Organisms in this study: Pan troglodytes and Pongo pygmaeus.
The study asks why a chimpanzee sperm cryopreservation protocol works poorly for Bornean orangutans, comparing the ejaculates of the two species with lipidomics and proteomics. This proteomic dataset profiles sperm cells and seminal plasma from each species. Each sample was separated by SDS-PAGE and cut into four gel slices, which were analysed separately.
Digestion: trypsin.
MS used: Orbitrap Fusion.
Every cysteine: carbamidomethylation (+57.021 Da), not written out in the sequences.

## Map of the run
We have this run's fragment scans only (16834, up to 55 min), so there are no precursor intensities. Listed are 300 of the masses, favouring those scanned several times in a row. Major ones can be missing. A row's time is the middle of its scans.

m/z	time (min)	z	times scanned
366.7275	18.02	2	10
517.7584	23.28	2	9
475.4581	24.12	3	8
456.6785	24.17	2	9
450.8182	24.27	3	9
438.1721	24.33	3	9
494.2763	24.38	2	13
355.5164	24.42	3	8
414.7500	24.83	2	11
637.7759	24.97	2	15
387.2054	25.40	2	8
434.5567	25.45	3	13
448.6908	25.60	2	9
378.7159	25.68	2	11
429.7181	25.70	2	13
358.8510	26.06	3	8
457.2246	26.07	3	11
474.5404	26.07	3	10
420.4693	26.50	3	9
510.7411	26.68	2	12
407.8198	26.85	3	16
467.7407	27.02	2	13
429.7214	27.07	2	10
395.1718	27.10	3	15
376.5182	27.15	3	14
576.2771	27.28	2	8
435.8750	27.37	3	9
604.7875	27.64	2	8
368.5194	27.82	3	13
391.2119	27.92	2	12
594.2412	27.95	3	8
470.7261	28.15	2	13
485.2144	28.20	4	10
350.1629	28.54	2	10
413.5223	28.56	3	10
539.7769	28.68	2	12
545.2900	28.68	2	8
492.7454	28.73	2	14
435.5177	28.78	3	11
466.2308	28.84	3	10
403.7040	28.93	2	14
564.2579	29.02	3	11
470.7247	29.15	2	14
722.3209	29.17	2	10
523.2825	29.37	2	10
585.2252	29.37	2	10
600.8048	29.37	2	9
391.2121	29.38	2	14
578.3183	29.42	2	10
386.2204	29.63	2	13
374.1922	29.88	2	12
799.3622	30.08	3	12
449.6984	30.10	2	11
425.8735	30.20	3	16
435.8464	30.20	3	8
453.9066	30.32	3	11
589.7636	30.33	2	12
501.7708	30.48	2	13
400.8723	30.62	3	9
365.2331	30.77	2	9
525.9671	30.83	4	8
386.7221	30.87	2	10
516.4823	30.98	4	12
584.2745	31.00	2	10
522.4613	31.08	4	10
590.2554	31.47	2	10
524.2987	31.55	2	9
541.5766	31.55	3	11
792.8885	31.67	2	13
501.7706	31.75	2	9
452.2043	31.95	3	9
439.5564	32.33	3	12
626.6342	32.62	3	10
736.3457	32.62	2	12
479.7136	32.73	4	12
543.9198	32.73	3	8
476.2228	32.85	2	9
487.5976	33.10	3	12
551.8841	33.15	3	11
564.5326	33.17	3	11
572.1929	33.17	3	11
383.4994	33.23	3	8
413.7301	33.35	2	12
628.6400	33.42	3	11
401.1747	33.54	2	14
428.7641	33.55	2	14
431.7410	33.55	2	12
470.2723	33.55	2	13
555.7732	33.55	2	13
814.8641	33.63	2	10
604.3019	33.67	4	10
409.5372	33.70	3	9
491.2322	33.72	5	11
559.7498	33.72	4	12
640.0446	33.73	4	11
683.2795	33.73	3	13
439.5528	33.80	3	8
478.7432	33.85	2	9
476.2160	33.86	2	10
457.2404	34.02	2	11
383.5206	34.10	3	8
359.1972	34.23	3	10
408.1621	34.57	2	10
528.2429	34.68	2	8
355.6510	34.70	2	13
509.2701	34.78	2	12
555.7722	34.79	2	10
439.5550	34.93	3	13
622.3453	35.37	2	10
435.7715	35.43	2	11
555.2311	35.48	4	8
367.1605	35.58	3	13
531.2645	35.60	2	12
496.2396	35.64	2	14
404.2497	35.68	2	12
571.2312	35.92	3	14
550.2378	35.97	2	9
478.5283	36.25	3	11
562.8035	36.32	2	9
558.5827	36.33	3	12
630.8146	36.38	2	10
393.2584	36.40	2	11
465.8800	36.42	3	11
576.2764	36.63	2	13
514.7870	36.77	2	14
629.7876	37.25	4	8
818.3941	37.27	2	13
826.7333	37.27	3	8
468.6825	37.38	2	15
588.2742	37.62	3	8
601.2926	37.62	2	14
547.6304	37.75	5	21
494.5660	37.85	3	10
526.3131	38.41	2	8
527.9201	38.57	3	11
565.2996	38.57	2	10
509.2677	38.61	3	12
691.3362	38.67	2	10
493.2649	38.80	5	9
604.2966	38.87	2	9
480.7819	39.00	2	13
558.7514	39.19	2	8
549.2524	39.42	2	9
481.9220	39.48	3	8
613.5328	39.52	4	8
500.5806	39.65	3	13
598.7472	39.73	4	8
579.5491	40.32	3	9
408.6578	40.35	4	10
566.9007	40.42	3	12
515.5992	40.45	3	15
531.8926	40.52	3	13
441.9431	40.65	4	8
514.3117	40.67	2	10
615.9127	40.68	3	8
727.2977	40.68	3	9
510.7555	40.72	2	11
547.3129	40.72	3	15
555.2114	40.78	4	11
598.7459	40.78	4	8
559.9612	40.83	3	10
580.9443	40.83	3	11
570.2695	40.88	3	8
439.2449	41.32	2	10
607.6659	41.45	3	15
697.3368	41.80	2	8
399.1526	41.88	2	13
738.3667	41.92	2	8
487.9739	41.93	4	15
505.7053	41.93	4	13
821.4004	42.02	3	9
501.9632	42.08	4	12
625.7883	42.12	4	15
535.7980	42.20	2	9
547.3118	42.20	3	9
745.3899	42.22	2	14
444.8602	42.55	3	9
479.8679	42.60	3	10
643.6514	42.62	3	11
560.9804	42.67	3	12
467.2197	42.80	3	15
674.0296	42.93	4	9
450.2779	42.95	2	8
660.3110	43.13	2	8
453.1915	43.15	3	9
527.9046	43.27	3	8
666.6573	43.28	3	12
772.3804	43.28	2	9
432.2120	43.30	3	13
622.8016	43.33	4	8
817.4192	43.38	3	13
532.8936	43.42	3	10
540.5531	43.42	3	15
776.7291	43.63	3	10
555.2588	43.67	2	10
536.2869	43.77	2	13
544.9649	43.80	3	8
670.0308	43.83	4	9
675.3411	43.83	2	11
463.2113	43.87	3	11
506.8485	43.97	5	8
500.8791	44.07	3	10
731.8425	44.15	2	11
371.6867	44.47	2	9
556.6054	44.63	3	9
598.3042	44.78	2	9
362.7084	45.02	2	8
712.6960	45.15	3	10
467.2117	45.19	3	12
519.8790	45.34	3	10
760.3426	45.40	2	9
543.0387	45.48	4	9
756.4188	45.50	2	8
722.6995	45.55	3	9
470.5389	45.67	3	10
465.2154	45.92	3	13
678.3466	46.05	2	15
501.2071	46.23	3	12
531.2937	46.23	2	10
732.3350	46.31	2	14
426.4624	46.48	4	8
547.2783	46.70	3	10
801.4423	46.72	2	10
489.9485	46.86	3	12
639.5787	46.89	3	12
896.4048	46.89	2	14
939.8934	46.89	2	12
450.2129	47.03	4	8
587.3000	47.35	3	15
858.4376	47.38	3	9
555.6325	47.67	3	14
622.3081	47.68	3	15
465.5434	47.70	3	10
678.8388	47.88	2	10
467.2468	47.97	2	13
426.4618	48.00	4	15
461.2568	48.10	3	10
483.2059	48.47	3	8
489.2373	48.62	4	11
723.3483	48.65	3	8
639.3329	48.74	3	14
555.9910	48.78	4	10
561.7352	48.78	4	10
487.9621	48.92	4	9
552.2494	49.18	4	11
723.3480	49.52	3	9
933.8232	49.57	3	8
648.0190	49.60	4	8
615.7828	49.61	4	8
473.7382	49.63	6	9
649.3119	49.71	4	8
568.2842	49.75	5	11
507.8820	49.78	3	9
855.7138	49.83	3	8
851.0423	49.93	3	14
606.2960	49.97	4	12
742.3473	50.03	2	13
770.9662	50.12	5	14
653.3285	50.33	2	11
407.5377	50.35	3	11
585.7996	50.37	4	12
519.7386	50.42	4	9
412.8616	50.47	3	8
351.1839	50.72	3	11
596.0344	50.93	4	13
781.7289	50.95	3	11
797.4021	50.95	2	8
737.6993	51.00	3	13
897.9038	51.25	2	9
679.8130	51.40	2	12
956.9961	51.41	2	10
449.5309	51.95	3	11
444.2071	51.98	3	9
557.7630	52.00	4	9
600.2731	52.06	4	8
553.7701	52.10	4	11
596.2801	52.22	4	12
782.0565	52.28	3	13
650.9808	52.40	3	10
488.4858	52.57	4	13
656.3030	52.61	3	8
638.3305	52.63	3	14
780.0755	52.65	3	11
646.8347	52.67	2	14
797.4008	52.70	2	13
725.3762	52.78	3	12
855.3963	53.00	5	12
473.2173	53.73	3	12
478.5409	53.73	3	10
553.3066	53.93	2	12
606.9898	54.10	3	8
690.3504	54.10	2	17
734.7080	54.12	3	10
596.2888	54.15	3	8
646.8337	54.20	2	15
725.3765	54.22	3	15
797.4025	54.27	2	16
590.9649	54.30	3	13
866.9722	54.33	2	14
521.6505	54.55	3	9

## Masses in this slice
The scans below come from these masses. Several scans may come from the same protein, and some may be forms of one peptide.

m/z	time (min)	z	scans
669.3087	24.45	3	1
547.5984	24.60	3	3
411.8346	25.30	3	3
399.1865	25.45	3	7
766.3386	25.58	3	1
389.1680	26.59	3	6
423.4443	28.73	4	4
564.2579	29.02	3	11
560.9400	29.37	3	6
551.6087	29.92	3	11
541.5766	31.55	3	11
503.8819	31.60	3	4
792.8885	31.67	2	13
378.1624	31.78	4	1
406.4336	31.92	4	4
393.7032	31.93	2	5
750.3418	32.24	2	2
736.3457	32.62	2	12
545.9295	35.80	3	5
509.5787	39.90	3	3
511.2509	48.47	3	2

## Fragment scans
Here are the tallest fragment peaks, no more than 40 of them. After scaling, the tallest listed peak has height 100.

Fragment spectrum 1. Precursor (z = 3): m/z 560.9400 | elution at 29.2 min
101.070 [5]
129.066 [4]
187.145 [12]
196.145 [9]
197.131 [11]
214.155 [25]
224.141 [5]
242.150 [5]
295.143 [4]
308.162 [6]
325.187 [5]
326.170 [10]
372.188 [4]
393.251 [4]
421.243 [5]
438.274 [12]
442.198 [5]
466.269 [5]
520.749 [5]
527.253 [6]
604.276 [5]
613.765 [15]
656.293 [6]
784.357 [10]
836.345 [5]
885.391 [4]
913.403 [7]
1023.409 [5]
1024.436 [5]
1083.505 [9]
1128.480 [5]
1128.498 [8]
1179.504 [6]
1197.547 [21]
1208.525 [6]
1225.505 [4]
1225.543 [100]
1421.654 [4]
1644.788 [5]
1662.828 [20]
Call: QITIPSQEQEHS(fo)QK
Match confidence: 85%
Peak annotations:
527.253  y4
656.293  y5
784.357  y6
913.403  y7
1128.498  y9
1225.543  y10
242.150  b2
372.188  y3-H2O
1024.436  y8-NH3
1208.525  y10-NH3
604.276  y10-H2O²⁺
1421.654  y12-H2O
224.141  b2-H2O
325.187  b3-H2O
326.170  b3-NH3
438.274  b4-H2O
101.070  a1
214.155  a2

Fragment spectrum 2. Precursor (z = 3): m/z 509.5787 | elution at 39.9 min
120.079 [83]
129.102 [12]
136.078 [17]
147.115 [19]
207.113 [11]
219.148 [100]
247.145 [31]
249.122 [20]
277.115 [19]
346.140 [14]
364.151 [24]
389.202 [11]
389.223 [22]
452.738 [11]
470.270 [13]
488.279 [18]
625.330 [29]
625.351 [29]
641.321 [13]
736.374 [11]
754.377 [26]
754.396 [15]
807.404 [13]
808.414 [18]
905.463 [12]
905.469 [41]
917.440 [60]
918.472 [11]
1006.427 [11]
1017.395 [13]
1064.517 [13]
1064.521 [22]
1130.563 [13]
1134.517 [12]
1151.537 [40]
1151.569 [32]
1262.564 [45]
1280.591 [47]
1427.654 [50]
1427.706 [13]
Call: VFESFYEHVNQK
Match confidence: 99%
Peak annotations:
147.115  y1
488.279  y4
625.351  y5
754.377  y6
917.440  y7
1064.517  y8
1151.537  y9
1280.591  y10
1427.654  y11
247.145  b2
129.102  y1-H2O
470.270  y4-H2O
736.374  y6-H2O
1134.517  y9-NH3
1262.564  y10-H2O
219.148  a2
249.122  int FE-CO
277.115  int FE
346.140  int FES-H2O
364.151  int FES
120.079  imm. F
136.078  imm. Y

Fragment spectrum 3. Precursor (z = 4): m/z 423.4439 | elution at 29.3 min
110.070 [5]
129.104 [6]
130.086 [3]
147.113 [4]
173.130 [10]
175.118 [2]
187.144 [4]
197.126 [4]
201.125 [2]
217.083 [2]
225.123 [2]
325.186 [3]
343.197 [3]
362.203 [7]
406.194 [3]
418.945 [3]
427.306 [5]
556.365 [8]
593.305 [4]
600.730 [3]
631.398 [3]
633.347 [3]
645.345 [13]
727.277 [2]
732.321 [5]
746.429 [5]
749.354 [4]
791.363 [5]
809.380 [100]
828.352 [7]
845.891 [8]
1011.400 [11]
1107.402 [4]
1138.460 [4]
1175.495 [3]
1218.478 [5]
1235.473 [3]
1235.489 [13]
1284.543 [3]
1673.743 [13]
Call: QITIPSQEQEHSQK plus a calcium ion in place of two protons (+37.947 Da), site not determined
Match confidence: 40%
Peak annotations:
147.113  y1
362.203  y3
1235.489  y10
343.197  b3
130.086  y1-NH3
1218.478  y10-NH3
225.123  b2-NH3
325.186  b3-H2O
1175.495  b10-NH3
418.945  p-H2O⁴⁺
845.891  p²⁺
110.070  imm. H

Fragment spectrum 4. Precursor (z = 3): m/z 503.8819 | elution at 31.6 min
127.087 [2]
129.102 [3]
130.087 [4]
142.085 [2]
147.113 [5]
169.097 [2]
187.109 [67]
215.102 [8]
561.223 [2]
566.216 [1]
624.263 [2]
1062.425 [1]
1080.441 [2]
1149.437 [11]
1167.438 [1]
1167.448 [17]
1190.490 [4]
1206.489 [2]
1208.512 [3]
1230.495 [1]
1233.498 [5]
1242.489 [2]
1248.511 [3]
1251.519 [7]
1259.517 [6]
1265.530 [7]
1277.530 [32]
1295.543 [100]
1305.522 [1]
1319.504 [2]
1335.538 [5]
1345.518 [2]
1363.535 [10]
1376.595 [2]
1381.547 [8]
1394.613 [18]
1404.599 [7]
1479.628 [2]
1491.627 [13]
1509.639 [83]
Call: not identified

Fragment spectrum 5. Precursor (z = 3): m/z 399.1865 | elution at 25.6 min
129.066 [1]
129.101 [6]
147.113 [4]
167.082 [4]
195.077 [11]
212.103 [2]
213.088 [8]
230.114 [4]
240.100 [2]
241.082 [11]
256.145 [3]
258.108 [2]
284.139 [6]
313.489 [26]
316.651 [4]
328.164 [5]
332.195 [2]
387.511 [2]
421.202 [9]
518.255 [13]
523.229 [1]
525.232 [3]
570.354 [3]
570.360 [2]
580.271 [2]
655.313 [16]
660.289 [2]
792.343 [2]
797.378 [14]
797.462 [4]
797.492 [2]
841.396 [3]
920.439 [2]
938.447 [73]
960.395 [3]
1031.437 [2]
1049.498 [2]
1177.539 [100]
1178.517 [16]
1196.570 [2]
Call: QEPWHGENAK
Match confidence: 99%
Peak annotations:
147.113  y1
332.195  y3
518.255  y5
655.313  y6
328.164  y6²⁺
841.396  y7
421.202  y7²⁺
938.447  y8
313.489  y8³⁺
258.108  b2
525.232  b9²⁺
129.101  y1-H2O
920.439  y8-H2O
1049.498  y9-H2O
240.100  b2-H2O
241.082  b2-NH3
523.229  b4-H2O
660.289  b5-H2O
960.395  b8-H2O
1031.437  b9-H2O
230.114  a2
256.145  int PW-CO
284.139  int PW

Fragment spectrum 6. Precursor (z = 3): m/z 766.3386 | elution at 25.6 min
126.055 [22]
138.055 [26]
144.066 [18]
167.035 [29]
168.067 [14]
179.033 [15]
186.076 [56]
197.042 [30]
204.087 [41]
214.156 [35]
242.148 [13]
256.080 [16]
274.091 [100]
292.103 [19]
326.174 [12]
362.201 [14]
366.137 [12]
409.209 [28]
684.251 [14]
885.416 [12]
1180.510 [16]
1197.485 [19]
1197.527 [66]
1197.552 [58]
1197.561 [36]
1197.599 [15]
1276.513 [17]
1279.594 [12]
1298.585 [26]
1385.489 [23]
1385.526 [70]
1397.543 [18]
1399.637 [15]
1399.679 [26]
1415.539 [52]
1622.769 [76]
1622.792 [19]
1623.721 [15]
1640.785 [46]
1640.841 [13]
Call: unidentified

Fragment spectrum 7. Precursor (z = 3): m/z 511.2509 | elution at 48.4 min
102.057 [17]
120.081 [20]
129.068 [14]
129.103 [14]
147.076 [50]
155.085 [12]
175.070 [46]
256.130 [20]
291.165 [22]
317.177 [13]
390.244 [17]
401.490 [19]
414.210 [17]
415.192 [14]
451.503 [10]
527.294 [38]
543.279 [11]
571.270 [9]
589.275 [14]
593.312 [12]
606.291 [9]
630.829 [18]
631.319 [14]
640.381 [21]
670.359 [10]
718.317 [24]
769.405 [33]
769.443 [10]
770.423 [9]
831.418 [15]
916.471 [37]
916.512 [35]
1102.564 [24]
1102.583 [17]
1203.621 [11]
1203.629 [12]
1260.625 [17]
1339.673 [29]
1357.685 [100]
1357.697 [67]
Call: SSPGTWFEIHVGSK
Match confidence: 99%
Peak annotations:
291.165  y3
527.294  y5
640.381  y6
916.471  y8
1102.564  y9
1203.621  y10
1260.625  y11
630.829  y11²⁺
1357.685  y12
175.070  b2
129.103  y1-H2O
543.279  y9-NH3²⁺
593.312  y10-H2O²⁺
1339.673  y12-H2O
147.076  a2
256.130  int PGT
589.275  int PGTWF
718.317  int PGTWFE
120.081  imm. F

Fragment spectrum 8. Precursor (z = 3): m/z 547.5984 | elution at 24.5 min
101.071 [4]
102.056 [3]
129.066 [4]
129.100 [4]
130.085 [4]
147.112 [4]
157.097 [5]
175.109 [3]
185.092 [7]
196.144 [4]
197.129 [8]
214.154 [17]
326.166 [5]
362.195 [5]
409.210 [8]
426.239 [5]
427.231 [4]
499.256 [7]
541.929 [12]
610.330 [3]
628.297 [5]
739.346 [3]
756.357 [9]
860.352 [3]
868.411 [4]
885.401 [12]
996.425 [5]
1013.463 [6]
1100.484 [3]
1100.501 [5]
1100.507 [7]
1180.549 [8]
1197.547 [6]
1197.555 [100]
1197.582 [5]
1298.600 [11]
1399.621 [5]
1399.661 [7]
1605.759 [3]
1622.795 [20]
Call: QITTPSQEQEHSQK
Match confidence: 99%
Peak annotations:
147.112  y1
499.256  y4
628.297  y5
756.357  y6
885.401  y7
1013.463  y8
1100.501  y9
1197.547  y10
1298.600  y11
1399.661  y12
129.100  y1-H2O
130.085  y1-NH3
739.346  y6-NH3
996.425  y8-NH3
326.166  b3-NH3
426.239  b4-H2O
610.330  b6-H2O
868.411  b8-NH3
101.071  a1
214.154  a2
541.929  p-NH3³⁺
102.056  imm. E

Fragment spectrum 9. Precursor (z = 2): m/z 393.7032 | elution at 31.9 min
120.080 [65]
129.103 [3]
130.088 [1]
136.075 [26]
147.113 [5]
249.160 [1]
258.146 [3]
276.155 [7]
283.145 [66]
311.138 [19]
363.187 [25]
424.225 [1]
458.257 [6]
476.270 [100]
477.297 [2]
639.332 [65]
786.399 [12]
Call: (pyro)-QQAISEK
Match confidence: 90%
Peak annotations:
147.113  y1
276.155  y2
363.187  y3
476.270  y4
311.138  b3
129.103  y1-H2O
130.088  y1-NH3
258.146  y2-H2O
458.257  y4-H2O
786.399  p

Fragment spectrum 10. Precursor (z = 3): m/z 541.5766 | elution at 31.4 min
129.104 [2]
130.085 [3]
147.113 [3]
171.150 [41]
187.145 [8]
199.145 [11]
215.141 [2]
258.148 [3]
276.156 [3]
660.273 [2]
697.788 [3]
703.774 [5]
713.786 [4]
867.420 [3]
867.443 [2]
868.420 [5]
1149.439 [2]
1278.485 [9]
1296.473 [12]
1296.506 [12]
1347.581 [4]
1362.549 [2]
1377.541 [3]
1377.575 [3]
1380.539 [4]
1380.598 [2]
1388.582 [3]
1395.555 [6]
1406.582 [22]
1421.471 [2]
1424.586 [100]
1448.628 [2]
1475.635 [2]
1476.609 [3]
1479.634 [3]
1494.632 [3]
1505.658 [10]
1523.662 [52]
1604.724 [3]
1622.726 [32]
Call: not identified

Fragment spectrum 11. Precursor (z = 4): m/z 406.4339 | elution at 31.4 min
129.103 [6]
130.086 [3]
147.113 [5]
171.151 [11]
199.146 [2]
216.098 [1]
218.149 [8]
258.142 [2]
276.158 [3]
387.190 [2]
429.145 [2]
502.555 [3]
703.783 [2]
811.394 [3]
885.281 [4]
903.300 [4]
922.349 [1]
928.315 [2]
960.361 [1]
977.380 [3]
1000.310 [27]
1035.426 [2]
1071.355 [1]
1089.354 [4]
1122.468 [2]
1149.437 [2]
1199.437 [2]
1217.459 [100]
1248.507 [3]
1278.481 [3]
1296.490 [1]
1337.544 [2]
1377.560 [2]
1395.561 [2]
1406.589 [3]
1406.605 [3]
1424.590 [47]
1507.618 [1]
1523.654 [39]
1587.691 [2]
Call: VVSQSSIYSQTEEK, carrying a potassium ion in place of a proton (+37.956 Da) at an undetermined site
Match confidence: 90%
Peak annotations:
147.113  y1
276.158  y2
922.349  y7
1035.426  y8
1122.468  y9
1337.544  y11
1424.590  y12
1523.654  y13
199.146  b2
129.103  y1-H2O
130.086  y1-NH3
258.142  y2-H2O
1406.589  y12-H2O
703.783  y12-H2O²⁺
171.151  a2

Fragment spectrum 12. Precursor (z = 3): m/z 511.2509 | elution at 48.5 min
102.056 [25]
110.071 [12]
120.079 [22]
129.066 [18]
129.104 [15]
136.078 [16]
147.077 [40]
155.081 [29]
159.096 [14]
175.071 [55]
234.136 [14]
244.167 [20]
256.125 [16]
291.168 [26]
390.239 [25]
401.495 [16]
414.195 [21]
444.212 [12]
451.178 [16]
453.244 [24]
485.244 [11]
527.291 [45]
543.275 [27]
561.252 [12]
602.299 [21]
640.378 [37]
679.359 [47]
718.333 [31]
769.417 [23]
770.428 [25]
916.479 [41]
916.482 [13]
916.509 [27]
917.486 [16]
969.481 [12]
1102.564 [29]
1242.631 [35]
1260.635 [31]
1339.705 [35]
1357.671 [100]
The same precursor as scan 7 and at about the same time. Recurring here: scan 7's b2, y3, y5, y6, y8, y9, y11 and y12.
Call: SSPGTWFEIHVGSK
Match confidence: 99%
Peak annotations:
291.168  y3
390.239  y4
527.291  y5
640.378  y6
769.417  y7
916.482  y8
1102.564  y9
1260.635  y11
1357.671  y12
679.359  y12²⁺
175.071  b2
543.275  y9-NH3²⁺
1242.631  y11-H2O
1339.705  y12-H2O
147.077  a2
155.081  int PG
102.056  imm. E
110.071  imm. H
120.079  imm. F

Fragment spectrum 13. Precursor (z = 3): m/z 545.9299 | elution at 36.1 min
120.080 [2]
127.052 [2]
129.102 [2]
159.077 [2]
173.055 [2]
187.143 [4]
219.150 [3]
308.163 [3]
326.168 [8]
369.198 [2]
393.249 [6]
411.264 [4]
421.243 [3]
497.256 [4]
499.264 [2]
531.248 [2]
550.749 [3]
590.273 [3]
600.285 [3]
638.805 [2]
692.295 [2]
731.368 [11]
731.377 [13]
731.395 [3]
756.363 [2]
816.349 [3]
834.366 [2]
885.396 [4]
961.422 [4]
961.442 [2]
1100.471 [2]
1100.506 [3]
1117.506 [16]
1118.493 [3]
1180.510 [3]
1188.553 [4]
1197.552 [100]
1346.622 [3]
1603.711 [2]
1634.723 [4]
Call: (pyro)-QITIPSQEQEHSQK
Match confidence: 90%
Peak annotations:
499.264  y4
756.363  y6
885.396  y7
1100.506  y9
550.749  y9²⁺
1197.552  y10
326.168  b3
129.102  y1-H2O
1180.510  y10-NH3
590.273  y10-H2O²⁺
308.163  b3-H2O
421.243  b4-H2O
Probably co-isolated: GDGTFVDAAASAGVDDPHQHGR, 4+, precursor 545.74. Ions: b2 173.055, y3 369.198, y4 497.256, y6 731.368, b9 834.366, y8 961.422, y10 1117.506, y11 1188.553, y13 1346.622, y16 1603.711

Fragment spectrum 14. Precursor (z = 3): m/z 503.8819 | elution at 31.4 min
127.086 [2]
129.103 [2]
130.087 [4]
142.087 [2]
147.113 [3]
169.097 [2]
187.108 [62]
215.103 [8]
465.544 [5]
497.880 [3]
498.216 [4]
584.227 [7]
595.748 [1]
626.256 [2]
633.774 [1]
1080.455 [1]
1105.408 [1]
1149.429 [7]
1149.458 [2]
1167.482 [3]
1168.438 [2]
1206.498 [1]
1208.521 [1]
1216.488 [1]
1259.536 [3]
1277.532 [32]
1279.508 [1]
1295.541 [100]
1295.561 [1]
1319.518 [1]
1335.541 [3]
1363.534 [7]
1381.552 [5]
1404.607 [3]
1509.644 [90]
Call: DVSQSSIYSQTEK plus a potassium ion in place of a proton (+37.956 Da), site not determined
Match confidence: 40%
Peak annotations:
147.113  y1
1080.455  y9
1208.521  y10
1295.561  y11
465.544  y12³⁺
215.103  b2
1363.534  b12
129.103  y1-H2O
130.087  y1-NH3
595.748  y10-H2O²⁺
1277.532  y11-H2O
187.108  a2
1335.541  a12
497.880  p-H2O³⁺
498.216  p-NH3³⁺
1509.644  p

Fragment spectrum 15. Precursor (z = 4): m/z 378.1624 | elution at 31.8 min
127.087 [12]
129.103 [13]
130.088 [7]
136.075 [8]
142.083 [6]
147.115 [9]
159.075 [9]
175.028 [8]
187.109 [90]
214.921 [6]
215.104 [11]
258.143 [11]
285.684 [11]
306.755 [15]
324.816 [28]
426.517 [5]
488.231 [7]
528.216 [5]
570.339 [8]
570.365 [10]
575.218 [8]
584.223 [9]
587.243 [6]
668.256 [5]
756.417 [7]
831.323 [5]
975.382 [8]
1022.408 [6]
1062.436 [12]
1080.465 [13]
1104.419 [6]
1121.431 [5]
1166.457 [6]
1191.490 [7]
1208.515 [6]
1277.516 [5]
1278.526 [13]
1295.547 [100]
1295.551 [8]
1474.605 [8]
Call: DVSQSSIYSQTEK, carrying a calcium ion in place of two protons (+37.947 Da) at an undetermined site
Match confidence: 25%
Peak annotations:
147.115  y1
1080.465  y9
1208.515  y10
1295.547  y11
215.104  b2
129.103  y1-H2O
130.088  y1-NH3
1062.436  y9-H2O
1191.490  y10-NH3
1278.526  y11-NH3
187.109  a2
136.075  imm. Y

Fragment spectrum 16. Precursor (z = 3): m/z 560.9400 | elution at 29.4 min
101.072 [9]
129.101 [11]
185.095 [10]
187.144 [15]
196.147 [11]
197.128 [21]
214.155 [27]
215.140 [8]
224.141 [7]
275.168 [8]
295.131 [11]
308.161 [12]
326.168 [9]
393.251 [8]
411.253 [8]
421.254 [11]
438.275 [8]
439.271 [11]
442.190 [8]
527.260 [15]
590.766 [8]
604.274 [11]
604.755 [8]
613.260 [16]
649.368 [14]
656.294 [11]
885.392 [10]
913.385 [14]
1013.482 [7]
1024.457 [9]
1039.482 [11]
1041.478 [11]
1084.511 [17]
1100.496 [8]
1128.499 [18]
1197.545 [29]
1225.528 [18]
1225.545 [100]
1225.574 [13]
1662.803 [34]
Call: none found

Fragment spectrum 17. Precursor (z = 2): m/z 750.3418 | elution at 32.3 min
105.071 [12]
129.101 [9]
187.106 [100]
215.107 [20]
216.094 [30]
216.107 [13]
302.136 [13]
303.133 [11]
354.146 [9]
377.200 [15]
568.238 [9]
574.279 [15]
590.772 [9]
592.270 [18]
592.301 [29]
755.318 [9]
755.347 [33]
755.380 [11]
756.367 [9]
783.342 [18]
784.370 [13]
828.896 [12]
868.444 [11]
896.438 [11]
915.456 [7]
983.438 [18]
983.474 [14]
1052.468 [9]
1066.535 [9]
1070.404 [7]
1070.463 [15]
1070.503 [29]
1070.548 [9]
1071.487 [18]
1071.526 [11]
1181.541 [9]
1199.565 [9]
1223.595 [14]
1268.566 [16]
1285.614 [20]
Call: DVSQSS(fo)IYSQTEK
Match confidence: 80%
Peak annotations:
377.200  y3
592.301  y5
755.347  y6
868.444  y7
983.474  y8
1070.503  y9
1285.614  y11
302.136  b3
129.101  y1-H2O
574.279  y5-H2O
1181.541  y10-NH3
590.772  y10-H2O²⁺
1268.566  y11-NH3
187.106  a2
303.133  int SQS

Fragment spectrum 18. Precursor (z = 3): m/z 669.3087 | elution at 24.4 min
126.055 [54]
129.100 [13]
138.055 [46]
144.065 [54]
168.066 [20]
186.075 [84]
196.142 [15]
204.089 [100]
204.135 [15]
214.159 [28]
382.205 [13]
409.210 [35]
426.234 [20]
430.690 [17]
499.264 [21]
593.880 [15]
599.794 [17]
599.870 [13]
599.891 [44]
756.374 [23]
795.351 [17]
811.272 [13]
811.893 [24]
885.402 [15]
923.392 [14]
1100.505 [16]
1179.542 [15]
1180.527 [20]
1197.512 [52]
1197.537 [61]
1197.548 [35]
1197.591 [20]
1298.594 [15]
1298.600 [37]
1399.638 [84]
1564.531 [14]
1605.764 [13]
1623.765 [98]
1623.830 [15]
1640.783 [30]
Call: QITTPSQEQEHSQK with O-linked sugar of composition HexNAc1Hex1 (+365.132 Da); the site is not settled
Match confidence: 90%
Peak annotations:
499.264  y4
885.402  y7
1100.505  y9
1197.548  y10
1298.600  y11
1399.638  y12
756.374  b7
1179.542  y10-H2O
1180.527  y10-NH3
426.234  b4-H2O
214.159  a2
138.055  ox HexNAc fragment
144.065  ox HexNAc fragment
168.066  ox HexNAc-2H2O
186.075  ox HexNAc-H2O
204.089  ox HexNAc
1640.783  Y0

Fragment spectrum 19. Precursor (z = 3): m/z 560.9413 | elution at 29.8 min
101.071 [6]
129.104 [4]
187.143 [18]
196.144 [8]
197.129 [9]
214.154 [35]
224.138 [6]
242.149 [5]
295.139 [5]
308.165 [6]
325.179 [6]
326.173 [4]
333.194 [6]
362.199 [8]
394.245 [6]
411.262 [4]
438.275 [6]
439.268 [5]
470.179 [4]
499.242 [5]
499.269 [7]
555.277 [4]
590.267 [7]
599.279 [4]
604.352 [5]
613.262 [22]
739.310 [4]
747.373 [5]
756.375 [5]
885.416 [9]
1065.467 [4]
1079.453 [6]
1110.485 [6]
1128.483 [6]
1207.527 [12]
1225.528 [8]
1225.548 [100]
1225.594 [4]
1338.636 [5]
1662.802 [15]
The same precursor as scan 1. A modification may sit on another residue here, which would move the fragments between the two sites. Recurring here: that scan's b2, y9 and y10.
Call: QITIPS(fo)QEQEHSQK
Match confidence: 85%
Peak annotations:
362.199  y3
499.269  y4
756.375  y6
885.416  y7
1128.483  y9
1225.548  y10
1338.636  y11
242.149  b2
129.104  y1-H2O
1110.485  y9-H2O
1207.527  y10-H2O
224.138  b2-H2O
326.173  b3-NH3
438.275  b4-H2O
101.071  a1
214.154  a2
555.277  p-NH3³⁺

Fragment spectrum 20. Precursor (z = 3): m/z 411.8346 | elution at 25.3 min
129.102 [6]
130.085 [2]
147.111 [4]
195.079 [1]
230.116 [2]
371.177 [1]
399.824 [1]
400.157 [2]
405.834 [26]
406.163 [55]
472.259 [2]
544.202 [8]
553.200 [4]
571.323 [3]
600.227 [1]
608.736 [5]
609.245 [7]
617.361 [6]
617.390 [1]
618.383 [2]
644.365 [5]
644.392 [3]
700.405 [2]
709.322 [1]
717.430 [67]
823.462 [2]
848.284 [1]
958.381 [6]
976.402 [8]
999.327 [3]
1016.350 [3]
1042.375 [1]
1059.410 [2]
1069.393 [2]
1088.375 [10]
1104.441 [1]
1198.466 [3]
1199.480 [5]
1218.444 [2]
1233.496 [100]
Call: not identified

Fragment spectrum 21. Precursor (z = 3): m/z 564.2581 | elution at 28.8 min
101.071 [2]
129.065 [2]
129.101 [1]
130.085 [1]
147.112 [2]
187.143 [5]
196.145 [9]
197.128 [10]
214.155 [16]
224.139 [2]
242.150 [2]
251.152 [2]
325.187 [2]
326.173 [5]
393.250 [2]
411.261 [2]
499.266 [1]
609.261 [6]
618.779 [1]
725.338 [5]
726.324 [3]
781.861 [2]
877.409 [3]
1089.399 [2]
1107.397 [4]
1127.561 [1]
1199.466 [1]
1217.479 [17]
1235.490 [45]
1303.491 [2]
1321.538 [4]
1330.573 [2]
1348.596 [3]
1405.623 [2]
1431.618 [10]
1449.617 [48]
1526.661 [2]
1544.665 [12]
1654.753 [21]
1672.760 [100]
Call: QITIPSQEQEHSQK with a calcium ion in place of two protons (+37.947 Da); the site is not settled
Match confidence: 40%
Peak annotations:
147.112  y1
499.266  y4
1235.490  y10
1348.596  y11
1449.617  y12
781.861  y13²⁺
242.150  b2
1544.665  b13
129.101  y1-H2O
130.085  y1-NH3
1217.479  y10-H2O
1330.573  y11-H2O
1431.618  y12-H2O
224.139  b2-H2O
325.187  b3-H2O
326.173  b3-NH3
1526.661  b13-H2O
101.071  a1
214.155  a2

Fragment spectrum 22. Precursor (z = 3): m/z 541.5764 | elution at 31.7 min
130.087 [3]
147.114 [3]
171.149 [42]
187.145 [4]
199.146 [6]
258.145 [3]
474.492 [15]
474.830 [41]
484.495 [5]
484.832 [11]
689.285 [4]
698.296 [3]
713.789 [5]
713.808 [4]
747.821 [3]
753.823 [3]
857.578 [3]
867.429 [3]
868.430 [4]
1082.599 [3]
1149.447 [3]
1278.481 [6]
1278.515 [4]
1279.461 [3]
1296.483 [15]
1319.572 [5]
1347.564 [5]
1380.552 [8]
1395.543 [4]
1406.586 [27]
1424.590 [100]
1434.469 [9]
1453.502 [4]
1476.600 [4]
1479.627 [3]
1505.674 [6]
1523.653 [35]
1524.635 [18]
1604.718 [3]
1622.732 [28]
Call: unidentified

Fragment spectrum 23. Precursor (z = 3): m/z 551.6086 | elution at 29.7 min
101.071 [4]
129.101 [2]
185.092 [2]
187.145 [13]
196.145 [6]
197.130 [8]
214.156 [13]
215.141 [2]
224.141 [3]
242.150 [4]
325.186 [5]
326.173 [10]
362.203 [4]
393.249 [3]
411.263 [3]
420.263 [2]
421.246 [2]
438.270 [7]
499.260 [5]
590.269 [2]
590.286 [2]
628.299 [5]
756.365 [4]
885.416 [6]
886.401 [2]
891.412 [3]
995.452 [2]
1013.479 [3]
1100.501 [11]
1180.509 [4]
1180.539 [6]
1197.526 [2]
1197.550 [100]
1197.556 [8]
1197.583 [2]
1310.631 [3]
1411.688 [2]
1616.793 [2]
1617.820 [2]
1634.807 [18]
Against scan 13, the neutral mass is about 17.04 Da heavier. Shared peaks include that scan's y4, y6, y7, y9 and y10.
Call: QITIPSQEQEHSQK
Match confidence: 99%
Peak annotations:
362.203  y3
499.260  y4
628.299  y5
756.365  y6
885.416  y7
1013.479  y8
1100.501  y9
1197.550  y10
1310.631  y11
1411.688  y12
242.150  b2
129.101  y1-H2O
995.452  y8-H2O
1180.509  y10-NH3
590.269  y10-H2O²⁺
224.141  b2-H2O
325.186  b3-H2O
326.173  b3-NH3
438.270  b4-H2O
101.071  a1
214.156  a2
185.092  int PS
187.145  int IT-CO
197.130  int IT-H2O
215.141  int IT

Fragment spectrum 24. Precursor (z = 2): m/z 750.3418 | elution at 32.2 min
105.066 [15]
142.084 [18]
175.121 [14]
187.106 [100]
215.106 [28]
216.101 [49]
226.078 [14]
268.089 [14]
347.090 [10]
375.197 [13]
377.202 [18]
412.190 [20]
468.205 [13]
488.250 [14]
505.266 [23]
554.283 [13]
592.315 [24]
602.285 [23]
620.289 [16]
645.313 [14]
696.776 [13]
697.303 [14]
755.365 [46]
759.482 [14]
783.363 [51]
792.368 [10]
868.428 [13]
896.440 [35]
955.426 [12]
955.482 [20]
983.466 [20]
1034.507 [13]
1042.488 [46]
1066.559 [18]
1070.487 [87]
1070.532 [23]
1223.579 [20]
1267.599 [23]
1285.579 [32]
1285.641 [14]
Call: DVSQSSIYS(fo)QTEK
Match confidence: 85%
Peak annotations:
377.202  y3
505.266  y4
620.289  y5
783.363  y6
896.440  y7
983.466  y8
1070.487  y9
1285.579  y11
215.106  b2
602.285  y5-H2O
1267.599  y11-H2O
412.190  b4-H2O
187.106  a2

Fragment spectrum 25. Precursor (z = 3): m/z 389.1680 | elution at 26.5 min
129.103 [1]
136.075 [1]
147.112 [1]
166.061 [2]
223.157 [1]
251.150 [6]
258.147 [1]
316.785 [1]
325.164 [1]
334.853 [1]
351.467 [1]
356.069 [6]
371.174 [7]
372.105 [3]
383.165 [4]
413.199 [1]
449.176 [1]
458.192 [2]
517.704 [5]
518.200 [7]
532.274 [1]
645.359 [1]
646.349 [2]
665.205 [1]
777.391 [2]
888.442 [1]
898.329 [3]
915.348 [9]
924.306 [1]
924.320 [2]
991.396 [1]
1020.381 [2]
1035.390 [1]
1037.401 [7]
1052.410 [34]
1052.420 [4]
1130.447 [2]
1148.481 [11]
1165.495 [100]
Call: unidentified

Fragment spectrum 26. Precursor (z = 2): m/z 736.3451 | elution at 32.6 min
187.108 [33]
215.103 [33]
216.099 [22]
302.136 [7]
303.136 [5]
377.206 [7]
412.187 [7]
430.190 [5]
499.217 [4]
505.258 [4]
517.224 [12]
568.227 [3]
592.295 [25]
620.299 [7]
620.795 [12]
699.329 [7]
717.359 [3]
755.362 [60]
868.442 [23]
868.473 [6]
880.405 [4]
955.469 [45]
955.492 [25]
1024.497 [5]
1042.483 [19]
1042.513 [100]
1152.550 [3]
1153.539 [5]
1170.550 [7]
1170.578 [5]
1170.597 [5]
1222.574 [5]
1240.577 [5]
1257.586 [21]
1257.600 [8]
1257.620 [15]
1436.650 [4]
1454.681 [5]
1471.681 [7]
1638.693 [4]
Against scan 24, the neutral mass is about 27.99 Da lighter. Shared peaks include that scan's b2, y3 and y4. Moved by the same mass: scan 24's y5 to 592.295, y6 to 755.362, y7 to 868.442, y8 to 955.469, y9 to 1042.513.
Call: DVSQSSIYSQTEK
Match confidence: 99%
Peak annotations:
377.206  y3
505.258  y4
592.295  y5
755.362  y6
868.442  y7
955.469  y8
1042.513  y9
1170.550  y10
1257.600  y11
215.103  b2
302.136  b3
430.190  b4
517.224  b5
880.405  b8
1024.497  y9-H2O
1152.550  y10-H2O
1153.539  y10-NH3
1240.577  y11-NH3
620.299  y11-H2O²⁺
620.795  y11-NH3²⁺
412.187  b4-H2O
499.217  b5-H2O
699.329  b7-H2O
187.108  a2
216.099  int SQ

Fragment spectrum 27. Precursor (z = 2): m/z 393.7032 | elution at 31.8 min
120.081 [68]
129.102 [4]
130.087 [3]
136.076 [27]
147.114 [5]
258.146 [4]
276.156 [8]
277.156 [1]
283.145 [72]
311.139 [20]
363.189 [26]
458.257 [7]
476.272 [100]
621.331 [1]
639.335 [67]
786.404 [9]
The same precursor as scan 9 and at about the same time. Recurring here: that scan's b3, y1, y2, y3 and y4.
Call: (pyro)-QQAISEK
Match confidence: 90%
Peak annotations:
147.114  y1
276.156  y2
363.189  y3
476.272  y4
311.139  b3
129.102  y1-H2O
130.087  y1-NH3
258.146  y2-H2O
458.257  y4-H2O
283.145  a3
786.404  p

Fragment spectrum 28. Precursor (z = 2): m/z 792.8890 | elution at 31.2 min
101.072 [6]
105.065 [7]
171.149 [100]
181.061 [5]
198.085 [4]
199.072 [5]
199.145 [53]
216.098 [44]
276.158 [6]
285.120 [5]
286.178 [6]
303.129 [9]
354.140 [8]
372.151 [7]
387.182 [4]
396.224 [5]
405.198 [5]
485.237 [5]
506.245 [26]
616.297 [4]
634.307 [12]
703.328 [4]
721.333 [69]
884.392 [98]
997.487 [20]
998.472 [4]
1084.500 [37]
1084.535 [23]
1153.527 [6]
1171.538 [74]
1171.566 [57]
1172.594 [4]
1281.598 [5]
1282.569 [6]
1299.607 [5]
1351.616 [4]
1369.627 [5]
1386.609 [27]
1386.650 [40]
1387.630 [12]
Compared with scan 11, this peptide measures about 37.94 Da lighter. Shared peaks include that scan's b2 and y2. Shifted by that mass: scan 11's y7 to 884.392, y8 to 997.487, y11 to 1299.607, y12 to 1386.650.
Call: VVSQSSIYSQTEEK
Match confidence: 99%
Peak annotations:
276.158  y2
405.198  y3
506.245  y4
634.307  y5
721.333  y6
884.392  y7
997.487  y8
1084.500  y9
1171.538  y10
1299.607  y11
1386.650  y12
199.145  b2
286.178  b3
387.182  y3-H2O
616.297  y5-H2O
703.328  y6-H2O
1153.527  y10-H2O
1281.598  y11-H2O
1282.569  y11-NH3
1369.627  y12-NH3
396.224  b4-H2O
171.149  a2
198.085  int SQ-H2O
216.098  int SQ
285.120  int SQS-H2O
303.129  int SQS
101.072  imm. Q

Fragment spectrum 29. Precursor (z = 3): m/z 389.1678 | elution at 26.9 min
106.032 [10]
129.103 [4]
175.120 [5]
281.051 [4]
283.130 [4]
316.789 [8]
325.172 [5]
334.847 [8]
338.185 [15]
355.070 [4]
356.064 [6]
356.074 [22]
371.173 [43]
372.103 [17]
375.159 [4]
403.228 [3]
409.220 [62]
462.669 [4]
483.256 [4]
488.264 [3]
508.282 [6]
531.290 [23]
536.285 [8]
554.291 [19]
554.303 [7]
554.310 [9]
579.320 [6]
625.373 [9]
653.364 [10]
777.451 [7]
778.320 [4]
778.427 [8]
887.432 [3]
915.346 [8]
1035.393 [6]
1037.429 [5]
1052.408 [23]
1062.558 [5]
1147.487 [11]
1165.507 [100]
Call: unidentified

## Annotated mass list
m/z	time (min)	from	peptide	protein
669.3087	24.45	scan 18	QITTPSQEQEHSQK with O-linked sugar of composition HexNAc1Hex1 (+365.132 Da); the site is not settled	SEMG1
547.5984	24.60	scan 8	QITTPSQEQEHSQK	SEMG1
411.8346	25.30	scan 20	no label	-
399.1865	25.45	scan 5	QEPWHGENAK	SEMG1
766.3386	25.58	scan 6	no label	-
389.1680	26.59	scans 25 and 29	no label	-
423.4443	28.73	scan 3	QITIPSQEQEHSQK plus a calcium ion in place of two protons (+37.947 Da), site not determined (only a guess)	SEMG1, if the peptide is right
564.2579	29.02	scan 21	QITIPSQEQEHSQK + a calcium ion in place of two protons (+37.947 Da) (site open) (only a guess)	SEMG1, if the peptide is right
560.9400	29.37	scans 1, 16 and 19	QITIPS(fo)QEQEHSQK	SEMG1
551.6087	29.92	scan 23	QITIPSQEQEHSQK	SEMG1
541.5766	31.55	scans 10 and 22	no label	-
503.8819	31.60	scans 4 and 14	DVSQSSIYSQTEK and a potassium ion in place of a proton (+37.956 Da), position not fixed by the fragments (only a guess)	SEMG1, if the peptide is right
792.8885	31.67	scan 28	VVSQSSIYSQTEEK	SEMG1
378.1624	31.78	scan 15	DVSQSSIYSQTEK, carrying a calcium ion in place of two protons (+37.947 Da) at an undetermined site (only a guess)	SEMG1, if the peptide is right
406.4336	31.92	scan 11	VVSQSSIYSQTEEK, carrying a potassium ion in place of a proton (+37.956 Da) at an undetermined site	SEMG1
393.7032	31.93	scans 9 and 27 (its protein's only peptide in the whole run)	(pyro)-QQAISEK	RPAP3 (rests on one peptide)
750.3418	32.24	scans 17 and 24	DVSQSSIYS(fo)QTEK	SEMG1
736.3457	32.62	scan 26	DVSQSSIYSQTEK	SEMG1
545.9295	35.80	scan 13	(pyro)-QITIPSQEQEHSQK	SEMG1
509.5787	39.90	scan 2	VFESFYEHVNQK	ERV3-1
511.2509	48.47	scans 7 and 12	SSPGTWFEIHVGSK	ERV3-1

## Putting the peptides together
- Scans 1, 5, 8, 11, 13, 18, 19, 23, 24, 26 and 28: 5 peptides of Semenogelin I isoform a preproprotein (SEMG1, A4K2P2). These scans cover residues 329-342, 389-402, 428-441, 608-620 and 635-644 of its 702 residues. Scans 3, 14, 15, 17 and 21 may belong here too.
- Scans 2, 7 and 12: 2 peptides of Endogenous retrovirus group 3, member 1 (ERV3-1, A0A8I3B0P3). These scans cover residues 86-99 and 253-264 of its 604 residues.